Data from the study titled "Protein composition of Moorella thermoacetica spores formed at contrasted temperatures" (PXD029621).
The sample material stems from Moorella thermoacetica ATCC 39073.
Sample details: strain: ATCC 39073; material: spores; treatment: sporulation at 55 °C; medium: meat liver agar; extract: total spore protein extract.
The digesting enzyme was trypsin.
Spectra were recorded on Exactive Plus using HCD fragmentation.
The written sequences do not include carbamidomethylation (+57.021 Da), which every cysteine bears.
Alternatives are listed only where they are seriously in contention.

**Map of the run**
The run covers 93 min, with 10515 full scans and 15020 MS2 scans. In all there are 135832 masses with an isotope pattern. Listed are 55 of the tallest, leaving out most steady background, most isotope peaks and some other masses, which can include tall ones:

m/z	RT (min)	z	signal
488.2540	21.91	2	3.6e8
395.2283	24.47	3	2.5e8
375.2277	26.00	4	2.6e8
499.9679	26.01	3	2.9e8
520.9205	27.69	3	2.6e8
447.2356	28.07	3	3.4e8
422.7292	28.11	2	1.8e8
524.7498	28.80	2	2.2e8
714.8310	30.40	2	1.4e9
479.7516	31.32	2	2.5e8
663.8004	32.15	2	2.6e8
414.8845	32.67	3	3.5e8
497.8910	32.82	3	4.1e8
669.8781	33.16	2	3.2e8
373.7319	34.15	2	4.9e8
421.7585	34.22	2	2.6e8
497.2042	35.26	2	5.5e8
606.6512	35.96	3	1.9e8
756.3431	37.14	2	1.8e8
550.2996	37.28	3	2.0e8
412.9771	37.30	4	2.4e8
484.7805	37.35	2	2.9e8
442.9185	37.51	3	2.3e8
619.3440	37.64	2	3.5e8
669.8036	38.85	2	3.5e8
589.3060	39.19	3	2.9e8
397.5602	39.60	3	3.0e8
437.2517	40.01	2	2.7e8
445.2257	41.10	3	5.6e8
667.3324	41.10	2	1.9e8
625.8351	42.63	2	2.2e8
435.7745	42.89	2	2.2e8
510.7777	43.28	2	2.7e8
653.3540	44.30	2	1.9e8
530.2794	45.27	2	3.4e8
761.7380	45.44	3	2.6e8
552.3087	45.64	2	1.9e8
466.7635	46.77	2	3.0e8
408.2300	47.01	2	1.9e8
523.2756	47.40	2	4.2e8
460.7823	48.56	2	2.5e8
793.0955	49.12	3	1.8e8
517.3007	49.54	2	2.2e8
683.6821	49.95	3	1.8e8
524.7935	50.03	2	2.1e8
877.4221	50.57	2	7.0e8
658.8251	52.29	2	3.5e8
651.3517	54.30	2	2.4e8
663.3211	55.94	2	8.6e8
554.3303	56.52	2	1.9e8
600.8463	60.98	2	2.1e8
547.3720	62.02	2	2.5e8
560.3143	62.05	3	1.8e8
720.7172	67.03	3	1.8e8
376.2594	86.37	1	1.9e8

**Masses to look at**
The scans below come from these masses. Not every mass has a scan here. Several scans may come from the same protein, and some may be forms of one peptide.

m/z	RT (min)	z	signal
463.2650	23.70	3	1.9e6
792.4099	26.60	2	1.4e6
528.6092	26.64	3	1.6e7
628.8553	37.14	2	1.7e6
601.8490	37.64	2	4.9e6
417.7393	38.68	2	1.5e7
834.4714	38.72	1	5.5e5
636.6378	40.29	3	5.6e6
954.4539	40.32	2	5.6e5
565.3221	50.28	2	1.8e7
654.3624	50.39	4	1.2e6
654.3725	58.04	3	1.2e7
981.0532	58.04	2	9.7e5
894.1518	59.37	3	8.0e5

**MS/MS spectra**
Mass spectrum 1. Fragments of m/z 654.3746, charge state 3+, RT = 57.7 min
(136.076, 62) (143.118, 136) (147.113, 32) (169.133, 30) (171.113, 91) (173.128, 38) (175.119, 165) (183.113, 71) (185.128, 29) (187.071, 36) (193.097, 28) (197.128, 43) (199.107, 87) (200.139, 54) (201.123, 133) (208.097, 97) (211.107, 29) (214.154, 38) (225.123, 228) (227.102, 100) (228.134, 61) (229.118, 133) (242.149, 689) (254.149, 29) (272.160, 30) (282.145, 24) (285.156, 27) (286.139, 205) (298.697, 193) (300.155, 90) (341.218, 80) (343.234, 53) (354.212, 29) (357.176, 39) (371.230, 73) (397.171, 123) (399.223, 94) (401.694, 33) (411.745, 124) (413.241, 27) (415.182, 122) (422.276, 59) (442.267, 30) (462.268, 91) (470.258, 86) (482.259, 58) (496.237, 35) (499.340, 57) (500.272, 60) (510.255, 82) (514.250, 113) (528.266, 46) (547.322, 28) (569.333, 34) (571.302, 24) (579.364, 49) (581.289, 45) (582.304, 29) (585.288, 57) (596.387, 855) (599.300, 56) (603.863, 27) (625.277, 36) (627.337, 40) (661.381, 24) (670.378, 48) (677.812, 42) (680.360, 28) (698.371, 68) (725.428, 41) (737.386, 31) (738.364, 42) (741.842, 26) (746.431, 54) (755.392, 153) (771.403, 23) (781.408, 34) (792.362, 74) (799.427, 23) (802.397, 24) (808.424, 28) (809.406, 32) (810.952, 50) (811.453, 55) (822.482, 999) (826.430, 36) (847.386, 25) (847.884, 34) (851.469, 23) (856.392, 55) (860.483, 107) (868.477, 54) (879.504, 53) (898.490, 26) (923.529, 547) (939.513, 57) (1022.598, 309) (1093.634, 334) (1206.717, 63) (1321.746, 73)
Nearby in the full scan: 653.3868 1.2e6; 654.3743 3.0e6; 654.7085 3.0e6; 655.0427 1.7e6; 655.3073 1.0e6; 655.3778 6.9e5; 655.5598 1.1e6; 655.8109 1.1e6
Call: LQVEGLDIAVTPEPPVKR
Confidence: 99%
Could also be: n/a
Protein: Ferredoxin (Moth_2112, Q2RGN5)
Explained peaks: [(143.118, "int GL-CO"), (169.133, "int PV-CO"), (171.113, "int GL"), (173.128, "int VT-CO"), (175.119, "y1"), (183.113, "int VT-H2O"), (185.128, "int IA"), (187.071, "int EG"), (197.128, "int PV"), (199.107, "int TP"), (200.139, "int QV-CO"), (201.123, "int VT"), (211.107, "int VE-H2O"), (214.154, "a2"), (225.123, "b2-NH3"), (227.102, "int PE"), (228.134, "int QV"), (229.118, "int VE"), (242.149, "b2"), (254.149, "int AVT-H2O"), (272.160, "int AVT"), (282.145, "int EGL-H2O"), (286.139, "int VEG"), (298.697, "y5²⁺"), (300.155, "int EGL"), (341.218, "b3"), (354.212, "y6-H2O²⁺"), (357.176, "int QVE"), (399.223, "int VEGL"), (411.745, "y7²⁺"), (413.241, "int LDIA"), (415.182, "int EGLD"), (422.276, "int PPVK"), (442.267, "a4"), (462.268, "y8²⁺"), (470.258, "b4"), (510.255, "b5-NH3"), (547.322, "y10²⁺"), (579.364, "y5-NH3"), (596.387, "y5"), (603.863, "y11²⁺"), (661.381, "y12²⁺"), (725.428, "y6"), (737.386, "b7-H2O"), (738.364, "b7-NH3"), (746.431, "y14²⁺"), (755.392, "b7"), (810.952, "y15²⁺"), (811.453, "y15²⁺+i"), (822.482, "y7"), (860.483, "y16²⁺"), (868.477, "b8"), (923.529, "y8"), (939.513, "b9"), (1022.598, "y9"), (1093.634, "y10"), (1206.717, "y11"), (1321.746, "y12")]

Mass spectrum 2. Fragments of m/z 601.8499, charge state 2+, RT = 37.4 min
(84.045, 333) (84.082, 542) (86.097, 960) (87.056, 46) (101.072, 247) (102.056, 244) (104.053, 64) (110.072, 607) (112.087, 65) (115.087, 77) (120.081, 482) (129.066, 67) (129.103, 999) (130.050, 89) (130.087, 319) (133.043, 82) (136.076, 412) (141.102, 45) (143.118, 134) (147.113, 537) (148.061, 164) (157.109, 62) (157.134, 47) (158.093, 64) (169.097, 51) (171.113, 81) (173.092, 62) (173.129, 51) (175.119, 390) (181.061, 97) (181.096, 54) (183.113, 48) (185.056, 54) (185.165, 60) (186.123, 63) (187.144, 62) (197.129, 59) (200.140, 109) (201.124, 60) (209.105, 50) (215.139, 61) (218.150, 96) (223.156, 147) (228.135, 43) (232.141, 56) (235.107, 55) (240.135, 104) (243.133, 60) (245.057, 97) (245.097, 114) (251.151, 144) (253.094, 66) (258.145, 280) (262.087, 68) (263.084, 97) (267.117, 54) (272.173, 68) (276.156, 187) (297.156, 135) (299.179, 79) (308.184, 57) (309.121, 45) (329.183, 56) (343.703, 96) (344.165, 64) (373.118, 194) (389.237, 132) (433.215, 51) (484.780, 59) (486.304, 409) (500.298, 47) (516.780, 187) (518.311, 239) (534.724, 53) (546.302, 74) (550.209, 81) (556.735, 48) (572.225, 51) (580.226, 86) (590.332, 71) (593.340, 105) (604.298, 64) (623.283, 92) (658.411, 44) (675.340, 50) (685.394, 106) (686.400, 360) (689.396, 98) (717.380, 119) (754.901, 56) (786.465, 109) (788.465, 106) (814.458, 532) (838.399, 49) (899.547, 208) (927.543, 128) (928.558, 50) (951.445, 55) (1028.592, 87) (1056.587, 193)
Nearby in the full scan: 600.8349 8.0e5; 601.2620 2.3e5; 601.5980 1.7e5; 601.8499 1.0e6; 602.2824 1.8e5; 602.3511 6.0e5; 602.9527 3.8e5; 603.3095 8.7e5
Call: RFLTPAQLEK
Confidence: 99%
Could also be: n/a
Protein: Ferredoxin (Moth_2112, Q2RGN5)
Explained peaks: [(84.045, "immonium E-H2O"), (84.082, "immonium K-NH3"), (86.097, "immonium L/I"), (101.072, "immonium Q"), (102.056, "immonium E"), (112.087, "immonium R-NH3"), (120.081, "immonium F"), (129.103, "y1-H2O"), (130.087, "y1-NH3"), (147.113, "y1"), (258.145, "y2-H2O"), (276.156, "y2"), (297.156, "int PAQ"), (299.179, "b5-H2O²⁺"), (308.184, "b5²⁺"), (343.703, "b6²⁺"), (389.237, "y3"), (500.298, "b4-H2O"), (518.311, "b4"), (593.340, "p-NH3²⁺"), (685.394, "y6"), (686.400, "b6"), (786.465, "a7"), (814.458, "b7"), (899.547, "a8"), (927.543, "b8"), (1028.592, "a9"), (1056.587, "b9")]

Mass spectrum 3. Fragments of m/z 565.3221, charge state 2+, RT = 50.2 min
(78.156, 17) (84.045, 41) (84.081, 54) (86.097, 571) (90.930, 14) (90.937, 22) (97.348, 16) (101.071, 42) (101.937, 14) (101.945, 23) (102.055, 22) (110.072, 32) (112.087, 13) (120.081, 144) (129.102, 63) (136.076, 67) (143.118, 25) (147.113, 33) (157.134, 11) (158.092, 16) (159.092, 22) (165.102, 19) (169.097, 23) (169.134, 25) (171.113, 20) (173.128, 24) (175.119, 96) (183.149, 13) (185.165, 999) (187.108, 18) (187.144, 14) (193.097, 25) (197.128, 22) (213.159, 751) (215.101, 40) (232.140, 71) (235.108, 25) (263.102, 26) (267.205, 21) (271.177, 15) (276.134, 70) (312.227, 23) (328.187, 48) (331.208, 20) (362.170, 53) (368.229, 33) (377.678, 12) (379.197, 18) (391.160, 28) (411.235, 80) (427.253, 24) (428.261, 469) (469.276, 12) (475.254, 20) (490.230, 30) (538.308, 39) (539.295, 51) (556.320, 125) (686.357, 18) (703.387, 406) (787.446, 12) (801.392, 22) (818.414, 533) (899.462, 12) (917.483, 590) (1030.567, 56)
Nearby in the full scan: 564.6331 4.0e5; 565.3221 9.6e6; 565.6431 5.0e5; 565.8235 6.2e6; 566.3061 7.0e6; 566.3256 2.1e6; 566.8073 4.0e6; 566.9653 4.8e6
Call: VLVDFQPVGR
Confidence: 99%
Could also be: n/a
Protein: Ferredoxin (Moth_2112, Q2RGN5)
Explained peaks: [(84.045, "immonium Q-NH3"), (86.097, "immonium L/I"), (101.071, "immonium Q"), (112.087, "immonium R-NH3"), (120.081, "immonium F"), (158.092, "y1-NH3"), (169.134, "int PV-CO"), (175.119, "y1"), (185.165, "a2"), (187.108, "int VD-CO"), (197.128, "int PV"), (213.159, "b2"), (215.101, "int VD"), (232.140, "y2"), (235.108, "int DF-CO"), (263.102, "int DF"), (276.134, "int FQ"), (312.227, "b3"), (328.187, "int LVD"), (331.208, "y3"), (362.170, "int VDF"), (391.160, "int DFQ"), (411.235, "y4-NH3"), (427.253, "b4"), (428.261, "y4"), (475.254, "int LVDF"), (490.230, "int VDFQ"), (539.295, "y5-NH3"), (556.320, "y5"), (686.357, "y6-NH3"), (703.387, "y6"), (801.392, "y7-NH3"), (818.414, "y7"), (917.483, "y8"), (1030.567, "y9")]

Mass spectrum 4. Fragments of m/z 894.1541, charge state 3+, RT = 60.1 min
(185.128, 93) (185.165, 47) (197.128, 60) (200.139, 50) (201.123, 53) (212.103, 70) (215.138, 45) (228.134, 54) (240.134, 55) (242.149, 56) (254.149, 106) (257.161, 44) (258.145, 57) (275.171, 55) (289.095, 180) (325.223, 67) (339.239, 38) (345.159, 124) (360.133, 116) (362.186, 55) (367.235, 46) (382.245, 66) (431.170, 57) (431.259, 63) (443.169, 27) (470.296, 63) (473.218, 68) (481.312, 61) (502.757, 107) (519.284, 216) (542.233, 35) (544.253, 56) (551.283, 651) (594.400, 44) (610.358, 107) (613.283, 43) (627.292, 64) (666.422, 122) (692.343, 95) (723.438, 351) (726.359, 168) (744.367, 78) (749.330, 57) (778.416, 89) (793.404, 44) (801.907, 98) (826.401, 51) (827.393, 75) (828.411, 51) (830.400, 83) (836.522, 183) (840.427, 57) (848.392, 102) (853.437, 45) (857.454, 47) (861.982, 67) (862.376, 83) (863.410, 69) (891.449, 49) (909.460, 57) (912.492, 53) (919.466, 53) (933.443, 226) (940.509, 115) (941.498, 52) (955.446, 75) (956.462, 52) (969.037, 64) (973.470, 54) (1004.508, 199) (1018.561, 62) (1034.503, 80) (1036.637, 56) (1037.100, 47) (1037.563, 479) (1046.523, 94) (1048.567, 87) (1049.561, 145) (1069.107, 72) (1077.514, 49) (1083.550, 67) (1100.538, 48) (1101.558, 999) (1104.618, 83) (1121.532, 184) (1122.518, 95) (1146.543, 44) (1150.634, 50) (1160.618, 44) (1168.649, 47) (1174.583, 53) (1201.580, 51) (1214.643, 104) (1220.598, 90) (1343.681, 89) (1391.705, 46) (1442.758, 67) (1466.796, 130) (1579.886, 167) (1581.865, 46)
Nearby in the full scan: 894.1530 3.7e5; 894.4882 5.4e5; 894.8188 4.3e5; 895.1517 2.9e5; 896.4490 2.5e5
Call: LACQATVIGPVKVEIPPESM(+15.99)LGVQK
Confidence: 99%
Could also be: n/a
Protein: Ferredoxin (Moth_2112, Q2RGN5)
Explained peaks: [(185.128, "b2"), (197.128, "int PV"), (200.139, "int VQ-CO"), (201.123, "int TV"), (228.134, "int VQ"), (254.149, "int GPV"), (257.161, "y2-H2O"), (258.145, "y2-NH3"), (275.171, "y2"), (289.095, "int CQ"), (325.223, "int PVK"), (345.159, "b3"), (360.133, "int ACQ"), (367.235, "int VIGP"), (382.245, "int GPVK"), (431.170, "int ACQA"), (431.259, "y4"), (470.296, "int KVEI"), (473.218, "b4"), (502.757, "y9²⁺"), (519.284, "y10-CH4SO²⁺"), (544.253, "b5"), (551.283, "y10²⁺"), (627.292, "b6-H2O"), (666.422, "int PVKVEI"), (726.359, "b7-H2O"), (744.367, "b7"), (778.416, "y7"), (840.427, "b8-NH3"), (857.454, "b8"), (912.492, "y17²⁺"), (940.509, "y9-CH4SO"), (969.037, "y18²⁺"), (1004.508, "y9"), (1018.561, "y19²⁺"), (1037.100, "y20-CH4SO²⁺"), (1037.563, "y10-CH4SO"), (1069.107, "y20²⁺"), (1083.550, "y10-H2O"), (1101.558, "y10"), (1104.618, "y21²⁺"), (1168.649, "y22²⁺"), (1214.643, "y11"), (1343.681, "y12"), (1442.758, "y13"), (1466.796, "b14"), (1579.886, "b15")]

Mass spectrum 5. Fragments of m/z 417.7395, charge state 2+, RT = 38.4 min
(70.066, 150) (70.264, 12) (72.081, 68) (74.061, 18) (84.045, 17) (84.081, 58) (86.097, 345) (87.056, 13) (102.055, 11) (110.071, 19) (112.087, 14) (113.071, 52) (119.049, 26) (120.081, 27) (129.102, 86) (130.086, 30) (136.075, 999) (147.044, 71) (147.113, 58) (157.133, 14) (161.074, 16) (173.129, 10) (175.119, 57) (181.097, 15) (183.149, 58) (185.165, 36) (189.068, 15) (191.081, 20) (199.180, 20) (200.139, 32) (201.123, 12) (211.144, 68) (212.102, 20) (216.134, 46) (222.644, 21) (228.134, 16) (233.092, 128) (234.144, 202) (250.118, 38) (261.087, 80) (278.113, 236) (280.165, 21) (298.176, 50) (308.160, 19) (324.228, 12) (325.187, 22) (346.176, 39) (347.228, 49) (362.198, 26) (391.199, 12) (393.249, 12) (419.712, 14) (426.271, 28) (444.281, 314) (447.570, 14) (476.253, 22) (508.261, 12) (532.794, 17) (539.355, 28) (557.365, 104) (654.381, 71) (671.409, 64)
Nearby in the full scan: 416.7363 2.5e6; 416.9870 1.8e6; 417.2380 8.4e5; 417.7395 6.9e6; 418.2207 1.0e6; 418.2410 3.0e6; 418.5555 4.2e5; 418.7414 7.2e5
Call: YNLPLSK
Confidence: 99%
Could also be: n/a
Protein: Ferredoxin (Moth_2112, Q2RGN5)
Explained peaks: [(70.066, "immonium P"), (84.081, "immonium K-NH3"), (86.097, "immonium L/I"), (87.056, "immonium N"), (129.102, "y1-H2O"), (130.086, "y1-NH3"), (136.075, "immonium Y"), (147.113, "y1"), (173.129, "int LS-CO"), (183.149, "int LP-CO"), (200.139, "int NL-CO"), (201.123, "int LS"), (211.144, "int LP"), (216.134, "y2-H2O"), (222.644, "y4²⁺"), (228.134, "int NL"), (234.144, "y2"), (250.118, "a2"), (261.087, "b2-NH3"), (278.113, "b2"), (280.165, "int PLS-H2O"), (298.176, "int PLS"), (324.228, "int LPL"), (325.187, "int NLP"), (347.228, "y3"), (391.199, "b3"), (426.271, "y4-H2O"), (444.281, "y4"), (539.355, "y5-H2O"), (557.365, "y5"), (654.381, "y6-NH3"), (671.409, "y6")]

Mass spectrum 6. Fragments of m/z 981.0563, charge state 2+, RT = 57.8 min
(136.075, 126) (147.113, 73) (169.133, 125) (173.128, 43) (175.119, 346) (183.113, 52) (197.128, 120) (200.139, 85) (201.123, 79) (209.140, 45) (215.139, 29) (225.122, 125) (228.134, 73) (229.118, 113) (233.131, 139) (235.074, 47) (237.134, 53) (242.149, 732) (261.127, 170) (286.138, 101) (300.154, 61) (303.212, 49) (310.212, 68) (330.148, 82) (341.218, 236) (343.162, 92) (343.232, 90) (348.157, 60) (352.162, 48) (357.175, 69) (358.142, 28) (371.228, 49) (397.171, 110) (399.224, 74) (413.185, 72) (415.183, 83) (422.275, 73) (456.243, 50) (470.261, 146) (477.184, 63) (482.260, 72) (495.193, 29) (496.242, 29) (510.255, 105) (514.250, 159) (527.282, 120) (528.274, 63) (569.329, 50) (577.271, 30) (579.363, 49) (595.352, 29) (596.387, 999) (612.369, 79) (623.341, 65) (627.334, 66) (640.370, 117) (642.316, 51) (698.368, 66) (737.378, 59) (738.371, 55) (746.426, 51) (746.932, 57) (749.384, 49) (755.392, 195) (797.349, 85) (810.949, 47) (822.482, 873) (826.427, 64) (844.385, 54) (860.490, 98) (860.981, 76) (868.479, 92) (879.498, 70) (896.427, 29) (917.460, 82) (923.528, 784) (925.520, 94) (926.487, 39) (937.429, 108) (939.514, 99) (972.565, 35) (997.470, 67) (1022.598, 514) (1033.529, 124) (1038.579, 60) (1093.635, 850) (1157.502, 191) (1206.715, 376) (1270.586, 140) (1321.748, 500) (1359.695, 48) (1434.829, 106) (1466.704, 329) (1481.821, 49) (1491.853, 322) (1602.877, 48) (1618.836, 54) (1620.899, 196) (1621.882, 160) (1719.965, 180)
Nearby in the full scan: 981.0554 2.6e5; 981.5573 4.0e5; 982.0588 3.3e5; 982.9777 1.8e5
The same neutral mass as scan 1, in a different charge state and at about the same time. Shared peaks include that scan's y8, y9, y10, y11, y12, y14²⁺, y15²⁺ and y16²⁺.
Call: LQVEGLDIAVTPEPPVKR
Confidence: 99%
Could also be: n/a
Protein: Ferredoxin (Moth_2112, Q2RGN5)
Explained peaks: [(169.133, "int PV-CO"), (173.128, "int VT-CO"), (175.119, "y1"), (183.113, "int VT-H2O"), (197.128, "int PV"), (200.139, "int QV-CO"), (201.123, "int VT"), (225.122, "b2-NH3"), (228.134, "int QV"), (229.118, "int VE"), (242.149, "b2"), (286.138, "int VEG"), (300.154, "int EGL"), (303.212, "y2"), (341.218, "b3"), (357.175, "int QVE"), (399.224, "int VEGL"), (415.183, "int EGLD"), (422.275, "int PPVK"), (470.261, "b4"), (510.255, "b5-NH3"), (527.282, "b5"), (579.363, "y5-NH3"), (595.352, "y11-NH3²⁺"), (596.387, "y5"), (612.369, "a6"), (623.341, "b6-NH3"), (640.370, "b6"), (737.378, "b7-H2O"), (738.371, "b7-NH3"), (746.426, "y14²⁺"), (746.932, "y14²⁺+i"), (755.392, "b7"), (810.949, "y15²⁺"), (822.482, "y7"), (860.490, "y16²⁺"), (868.479, "b8"), (923.528, "y8"), (939.514, "b9"), (1022.598, "y9"), (1038.579, "b10"), (1093.635, "y10"), (1206.715, "y11"), (1321.748, "y12"), (1434.829, "y13"), (1491.853, "y14"), (1602.877, "y15-H2O"), (1620.899, "y15"), (1719.965, "y16")]

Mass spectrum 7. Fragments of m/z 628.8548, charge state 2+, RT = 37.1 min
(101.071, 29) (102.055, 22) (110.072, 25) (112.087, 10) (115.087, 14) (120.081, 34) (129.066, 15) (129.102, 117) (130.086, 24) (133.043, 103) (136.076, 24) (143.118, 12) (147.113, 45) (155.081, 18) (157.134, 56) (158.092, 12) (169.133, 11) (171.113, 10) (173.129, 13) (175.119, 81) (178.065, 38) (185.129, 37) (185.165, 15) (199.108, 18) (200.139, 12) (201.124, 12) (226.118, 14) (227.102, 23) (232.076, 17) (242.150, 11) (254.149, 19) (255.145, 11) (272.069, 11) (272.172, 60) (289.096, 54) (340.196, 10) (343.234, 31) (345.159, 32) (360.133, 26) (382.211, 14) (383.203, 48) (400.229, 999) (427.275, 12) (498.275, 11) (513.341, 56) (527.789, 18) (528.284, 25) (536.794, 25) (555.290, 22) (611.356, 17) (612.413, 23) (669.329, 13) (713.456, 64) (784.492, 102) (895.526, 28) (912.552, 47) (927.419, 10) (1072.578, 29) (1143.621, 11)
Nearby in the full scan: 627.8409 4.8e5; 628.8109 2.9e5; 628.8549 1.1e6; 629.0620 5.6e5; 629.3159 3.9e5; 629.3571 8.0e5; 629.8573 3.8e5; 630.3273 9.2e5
Call: LACQATVIGPVK
Confidence: 99%
Could also be: n/a
Protein: Ferredoxin (Moth_2112, Q2RGN5)
Explained peaks: [(101.071, "immonium Q"), (129.102, "y1-H2O"), (130.086, "y1-NH3"), (133.043, "immonium C(cam)"), (147.113, "y1"), (157.134, "a2"), (185.129, "b2"), (254.149, "int GPV"), (343.234, "y3"), (345.159, "b3"), (360.133, "int ACQ"), (513.341, "y5"), (527.789, "y10-H2O²⁺"), (528.284, "y10-NH3²⁺"), (536.794, "y10²⁺"), (612.413, "y6"), (713.456, "y7"), (784.492, "y8"), (895.526, "y9-NH3"), (912.552, "y9"), (1072.578, "y10"), (1143.621, "y11")]

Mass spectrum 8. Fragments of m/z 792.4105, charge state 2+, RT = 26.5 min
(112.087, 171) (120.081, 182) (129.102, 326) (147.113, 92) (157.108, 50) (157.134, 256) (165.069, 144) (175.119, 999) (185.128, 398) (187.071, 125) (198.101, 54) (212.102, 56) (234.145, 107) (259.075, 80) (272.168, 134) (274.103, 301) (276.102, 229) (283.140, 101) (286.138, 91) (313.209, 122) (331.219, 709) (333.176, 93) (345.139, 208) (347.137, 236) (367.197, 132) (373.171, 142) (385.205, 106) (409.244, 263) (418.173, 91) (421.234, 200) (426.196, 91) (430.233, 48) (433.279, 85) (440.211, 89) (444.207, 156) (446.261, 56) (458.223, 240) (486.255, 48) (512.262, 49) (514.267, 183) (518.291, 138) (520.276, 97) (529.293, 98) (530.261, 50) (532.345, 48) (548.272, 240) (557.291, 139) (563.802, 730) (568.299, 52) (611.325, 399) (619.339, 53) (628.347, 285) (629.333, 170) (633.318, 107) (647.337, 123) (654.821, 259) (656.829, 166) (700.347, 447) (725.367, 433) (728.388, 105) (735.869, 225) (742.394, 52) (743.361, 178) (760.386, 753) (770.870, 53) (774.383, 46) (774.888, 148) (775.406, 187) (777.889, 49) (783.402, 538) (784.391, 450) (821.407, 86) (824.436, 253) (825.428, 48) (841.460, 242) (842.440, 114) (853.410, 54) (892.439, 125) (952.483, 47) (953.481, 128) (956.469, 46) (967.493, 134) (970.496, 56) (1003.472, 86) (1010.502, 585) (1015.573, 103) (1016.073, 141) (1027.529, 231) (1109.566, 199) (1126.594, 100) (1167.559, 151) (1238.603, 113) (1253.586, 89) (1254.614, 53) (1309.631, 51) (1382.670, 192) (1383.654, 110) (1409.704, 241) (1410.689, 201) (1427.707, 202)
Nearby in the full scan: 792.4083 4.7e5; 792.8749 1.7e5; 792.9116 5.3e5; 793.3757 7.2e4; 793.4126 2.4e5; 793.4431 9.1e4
Call: IASGEVGEVNPAERR
Confidence: 99%
Could also be: n/a
Protein: Ferredoxin (Moth_2112, Q2RGN5)
Explained peaks: [(112.087, "immonium R-NH3"), (157.108, "y1-H2O"), (157.134, "a2"), (175.119, "y1"), (185.128, "b2"), (187.071, "int GE"), (212.102, "int NP"), (274.103, "int SGE"), (283.140, "int NPA"), (286.138, "int GEV"), (313.209, "y2-H2O"), (331.219, "y2"), (345.139, "int ASGE"), (373.171, "int SGEV"), (385.205, "int VGEV"), (421.234, "y7²⁺"), (440.211, "b5-H2O"), (458.223, "b5"), (514.267, "y9²⁺"), (529.293, "a6"), (557.291, "b6"), (563.802, "y10²⁺"), (611.325, "y5-NH3"), (628.347, "y5"), (656.829, "y12²⁺"), (700.347, "y13²⁺"), (725.367, "y6-NH3"), (735.869, "y14²⁺"), (742.394, "y6"), (743.361, "b8"), (783.402, "p-H2O²⁺"), (824.436, "y7-NH3"), (841.460, "y7"), (952.483, "y8-H2O"), (953.481, "y8-NH3"), (956.469, "b10"), (970.496, "y8"), (1010.502, "y9-NH3"), (1027.529, "y9"), (1109.566, "y10-NH3"), (1126.594, "y10"), (1238.603, "y11-NH3"), (1253.586, "b13"), (1382.670, "y13-NH3"), (1409.704, "b14")]

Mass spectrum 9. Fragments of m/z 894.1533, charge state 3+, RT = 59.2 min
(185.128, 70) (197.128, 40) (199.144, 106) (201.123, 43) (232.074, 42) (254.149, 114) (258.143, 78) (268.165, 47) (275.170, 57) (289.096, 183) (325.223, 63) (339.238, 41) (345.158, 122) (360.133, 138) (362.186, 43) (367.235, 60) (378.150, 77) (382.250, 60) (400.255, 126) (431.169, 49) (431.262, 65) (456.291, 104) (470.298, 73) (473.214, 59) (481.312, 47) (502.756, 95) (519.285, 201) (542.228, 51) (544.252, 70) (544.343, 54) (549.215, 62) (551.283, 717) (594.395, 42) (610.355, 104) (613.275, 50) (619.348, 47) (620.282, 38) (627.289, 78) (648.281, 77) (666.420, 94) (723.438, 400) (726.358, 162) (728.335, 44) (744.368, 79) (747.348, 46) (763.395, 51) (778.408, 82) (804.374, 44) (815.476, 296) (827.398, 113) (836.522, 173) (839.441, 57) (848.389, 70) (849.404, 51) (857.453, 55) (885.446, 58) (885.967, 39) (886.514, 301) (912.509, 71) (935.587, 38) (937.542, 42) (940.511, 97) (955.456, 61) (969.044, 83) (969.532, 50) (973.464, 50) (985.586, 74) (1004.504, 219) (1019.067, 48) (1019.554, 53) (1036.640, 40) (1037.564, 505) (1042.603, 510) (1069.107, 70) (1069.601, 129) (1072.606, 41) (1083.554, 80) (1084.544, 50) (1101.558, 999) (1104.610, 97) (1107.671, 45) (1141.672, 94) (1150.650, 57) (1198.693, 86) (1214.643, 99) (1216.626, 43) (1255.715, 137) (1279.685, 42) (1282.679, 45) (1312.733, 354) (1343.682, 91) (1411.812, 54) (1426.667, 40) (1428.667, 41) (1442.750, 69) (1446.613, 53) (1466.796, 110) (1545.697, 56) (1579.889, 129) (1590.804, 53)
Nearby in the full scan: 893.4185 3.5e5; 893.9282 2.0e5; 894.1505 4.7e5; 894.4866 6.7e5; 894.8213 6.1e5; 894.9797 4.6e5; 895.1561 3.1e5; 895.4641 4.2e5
Same precursor as scan 4. Shared peaks include scan 4's y10, y10²⁺, y11, y12, y13, y18²⁺, y20²⁺ and y21²⁺.
Call: LACQATVIGPVKVEIPPESM(+15.99)LGVQK
Confidence: 99%
Could also be: n/a
Protein: Ferredoxin (Moth_2112, Q2RGN5)
Explained peaks: [(185.128, "b2"), (254.149, "int GPV"), (258.143, "y2-NH3"), (268.165, "int IGP"), (275.170, "y2"), (325.223, "int PVK"), (345.158, "b3"), (360.133, "int ACQ"), (367.235, "int VIGP"), (431.169, "int ACQA"), (431.262, "y4"), (470.298, "int KVEI"), (473.214, "b4"), (502.756, "y9²⁺"), (519.285, "y10-CH4SO²⁺"), (544.252, "b5"), (544.343, "y5"), (551.283, "y10²⁺"), (627.289, "b6-H2O"), (666.420, "int PVKVEI"), (726.358, "b7-H2O"), (744.368, "b7"), (778.408, "y7"), (839.441, "b8-H2O"), (857.453, "b8"), (940.511, "y9-CH4SO"), (969.044, "y18²⁺"), (1004.504, "y9"), (1037.564, "y10-CH4SO"), (1069.107, "y20²⁺"), (1069.601, "y20²⁺+i"), (1083.554, "y10-H2O"), (1101.558, "y10"), (1104.610, "y21²⁺"), (1214.643, "y11"), (1279.685, "y12-CH4SO"), (1343.682, "y12"), (1442.750, "y13"), (1466.796, "b14"), (1579.889, "b15")]

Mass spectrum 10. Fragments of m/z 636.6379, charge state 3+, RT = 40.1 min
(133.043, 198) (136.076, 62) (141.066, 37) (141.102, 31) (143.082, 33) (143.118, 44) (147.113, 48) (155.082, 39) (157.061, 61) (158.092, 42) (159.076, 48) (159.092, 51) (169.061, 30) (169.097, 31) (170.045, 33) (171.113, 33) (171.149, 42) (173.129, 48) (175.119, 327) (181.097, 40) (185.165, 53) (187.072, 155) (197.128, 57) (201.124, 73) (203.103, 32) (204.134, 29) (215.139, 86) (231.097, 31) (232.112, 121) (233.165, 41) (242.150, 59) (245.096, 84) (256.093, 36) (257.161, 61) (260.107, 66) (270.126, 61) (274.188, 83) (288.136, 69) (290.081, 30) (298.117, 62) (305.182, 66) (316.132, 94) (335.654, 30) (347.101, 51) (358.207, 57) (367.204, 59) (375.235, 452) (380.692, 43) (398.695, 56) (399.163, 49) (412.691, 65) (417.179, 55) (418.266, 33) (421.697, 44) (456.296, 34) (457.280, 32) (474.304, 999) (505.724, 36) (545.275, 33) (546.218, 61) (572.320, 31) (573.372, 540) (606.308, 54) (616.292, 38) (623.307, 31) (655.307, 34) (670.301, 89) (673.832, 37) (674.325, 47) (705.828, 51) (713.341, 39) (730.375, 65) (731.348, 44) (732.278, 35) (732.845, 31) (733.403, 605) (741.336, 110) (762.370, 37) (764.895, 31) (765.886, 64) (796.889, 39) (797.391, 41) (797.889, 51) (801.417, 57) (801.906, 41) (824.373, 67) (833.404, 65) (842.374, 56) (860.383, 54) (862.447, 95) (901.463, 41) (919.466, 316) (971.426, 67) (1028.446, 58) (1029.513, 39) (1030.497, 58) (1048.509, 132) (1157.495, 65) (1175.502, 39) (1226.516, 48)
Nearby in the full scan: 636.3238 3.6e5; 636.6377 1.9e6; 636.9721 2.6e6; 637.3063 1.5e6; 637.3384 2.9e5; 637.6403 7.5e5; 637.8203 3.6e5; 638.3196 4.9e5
Call: EWKPM(+15.99)ATEGECVVTVR
Confidence: 99%
Could also be: n/a
Protein: Ferredoxin (Moth_2112, Q2RGN5)
Explained peaks: [(133.043, "immonium C(cam)"), (158.092, "y1-NH3"), (159.076, "int EG-CO"), (159.092, "immonium W"), (169.061, "int EG-H2O"), (173.129, "int VT-CO"), (175.119, "y1"), (187.072, "int EG"), (201.124, "int VT"), (203.103, "int TE-CO"), (231.097, "int TE"), (232.112, "int CV-CO"), (245.096, "int PM(+15.99)"), (257.161, "y2-NH3"), (260.107, "int CV"), (274.188, "y2"), (288.136, "a2"), (290.081, "int EC"), (298.117, "b2-H2O"), (316.132, "b2"), (335.654, "b5-H2O²⁺"), (347.101, "int GEC"), (358.207, "y3-NH3"), (367.204, "y6²⁺"), (375.235, "y3"), (417.179, "int PM(+15.99)AT"), (421.697, "b7-H2O²⁺"), (456.296, "y4-H2O"), (457.280, "y4-NH3"), (474.304, "y4"), (573.372, "y5"), (670.301, "b5-H2O"), (732.845, "y13²⁺"), (733.403, "y6"), (741.336, "b6-H2O"), (764.895, "y14-CH4SO²⁺"), (796.889, "y14²⁺"), (797.391, "y14²⁺+i"), (797.889, "y14²⁺+2i"), (862.447, "y7"), (901.463, "y8-H2O"), (919.466, "y8"), (971.426, "b8-H2O"), (1028.446, "b9-H2O"), (1030.497, "y9-H2O"), (1048.509, "y9"), (1157.495, "b10-H2O"), (1175.502, "b10")]

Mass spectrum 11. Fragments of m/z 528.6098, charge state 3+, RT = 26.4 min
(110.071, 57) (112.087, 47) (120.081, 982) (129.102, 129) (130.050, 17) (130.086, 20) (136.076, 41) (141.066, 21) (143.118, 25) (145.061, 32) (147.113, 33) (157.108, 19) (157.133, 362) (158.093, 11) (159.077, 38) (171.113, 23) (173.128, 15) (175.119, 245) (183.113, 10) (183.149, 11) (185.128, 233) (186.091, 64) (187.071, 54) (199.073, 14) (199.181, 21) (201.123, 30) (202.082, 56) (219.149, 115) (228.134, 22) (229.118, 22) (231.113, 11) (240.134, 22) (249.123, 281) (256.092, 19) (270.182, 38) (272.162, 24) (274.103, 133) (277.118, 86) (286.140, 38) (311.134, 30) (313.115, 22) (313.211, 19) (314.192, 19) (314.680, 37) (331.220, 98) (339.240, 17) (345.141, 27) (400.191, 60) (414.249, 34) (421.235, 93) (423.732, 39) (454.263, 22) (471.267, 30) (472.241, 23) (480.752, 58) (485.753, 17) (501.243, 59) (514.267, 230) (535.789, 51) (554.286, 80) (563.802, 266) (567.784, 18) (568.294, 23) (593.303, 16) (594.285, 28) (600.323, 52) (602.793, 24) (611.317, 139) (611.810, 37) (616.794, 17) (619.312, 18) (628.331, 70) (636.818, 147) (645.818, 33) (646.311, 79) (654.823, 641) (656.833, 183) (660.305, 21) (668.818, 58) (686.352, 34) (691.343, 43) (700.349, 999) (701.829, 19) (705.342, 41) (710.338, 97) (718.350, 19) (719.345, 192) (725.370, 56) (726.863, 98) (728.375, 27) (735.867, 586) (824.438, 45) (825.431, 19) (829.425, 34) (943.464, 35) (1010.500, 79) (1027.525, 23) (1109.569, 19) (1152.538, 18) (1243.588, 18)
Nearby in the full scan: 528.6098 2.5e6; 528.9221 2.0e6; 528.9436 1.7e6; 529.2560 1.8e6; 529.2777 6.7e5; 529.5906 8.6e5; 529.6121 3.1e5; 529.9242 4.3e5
The same neutral mass as scan 8, at another charge and at about the same time. Shared peaks include that scan's y2, y7²⁺, y9, y9²⁺, y10²⁺, y12²⁺, y13²⁺ and y14²⁺.
Call: IASGEVGEVNPAERR
Confidence: 99%
Could also be: n/a
Protein: Ferredoxin (Moth_2112, Q2RGN5)
Explained peaks: [(112.087, "immonium R-NH3"), (141.066, "int AS-H2O"), (145.061, "int SG"), (157.108, "y1-H2O"), (157.133, "a2"), (158.093, "y1-NH3"), (159.077, "int AS"), (175.119, "y1"), (185.128, "b2"), (187.071, "int GE"), (201.123, "int EV-CO"), (229.118, "int EV"), (256.092, "int SGE-H2O"), (272.162, "b3"), (274.103, "int SGE"), (286.140, "int GEV"), (313.211, "y2-H2O"), (314.192, "y2-NH3"), (314.680, "y5²⁺"), (331.220, "y2"), (345.141, "int ASGE"), (421.235, "y7²⁺"), (485.753, "y8²⁺"), (514.267, "y9²⁺"), (563.802, "y10²⁺"), (619.312, "y11-H2O²⁺"), (656.833, "y12²⁺"), (691.343, "y13-H2O²⁺"), (700.349, "y13²⁺"), (725.370, "y6-NH3"), (726.863, "y14-H2O²⁺"), (735.867, "y14²⁺"), (824.438, "y7-NH3"), (1010.500, "y9-NH3"), (1027.525, "y9"), (1109.569, "y10-NH3")]

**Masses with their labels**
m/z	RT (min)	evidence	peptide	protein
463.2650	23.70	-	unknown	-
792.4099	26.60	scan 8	IASGEVGEVNPAERR	Ferredoxin (Q2RGN5)
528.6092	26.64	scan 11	IASGEVGEVNPAERR	Ferredoxin (Q2RGN5)
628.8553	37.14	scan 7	LACQATVIGPVK	Ferredoxin (Q2RGN5)
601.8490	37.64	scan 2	RFLTPAQLEK	Ferredoxin (Q2RGN5)
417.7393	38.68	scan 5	YNLPLSK	Ferredoxin (Q2RGN5)
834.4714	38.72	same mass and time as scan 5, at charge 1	YNLPLSK	Ferredoxin (Q2RGN5)
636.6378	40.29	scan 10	EWKPM(+15.99)ATEGECVVTVR	Ferredoxin (Q2RGN5)
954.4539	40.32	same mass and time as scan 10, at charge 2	EWKPM(+15.99)ATEGECVVTVR	Ferredoxin (Q2RGN5)
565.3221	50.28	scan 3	VLVDFQPVGR	Ferredoxin (Q2RGN5)
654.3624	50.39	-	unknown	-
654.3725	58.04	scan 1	LQVEGLDIAVTPEPPVKR	Ferredoxin (Q2RGN5)
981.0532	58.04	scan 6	LQVEGLDIAVTPEPPVKR	Ferredoxin (Q2RGN5)
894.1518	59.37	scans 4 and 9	LACQATVIGPVKVEIPPESM(+15.99)LGVQK	Ferredoxin (Q2RGN5)

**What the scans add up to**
- Scans 1, 2, 3, 4, 5, 6, 7, 8, 9, 10 and 11: 8 peptides of Ferredoxin (Moth_2112, Q2RGN5). These scans cover residues 4-13, 56-79, 83-132 and 167-182 of its 612 residues.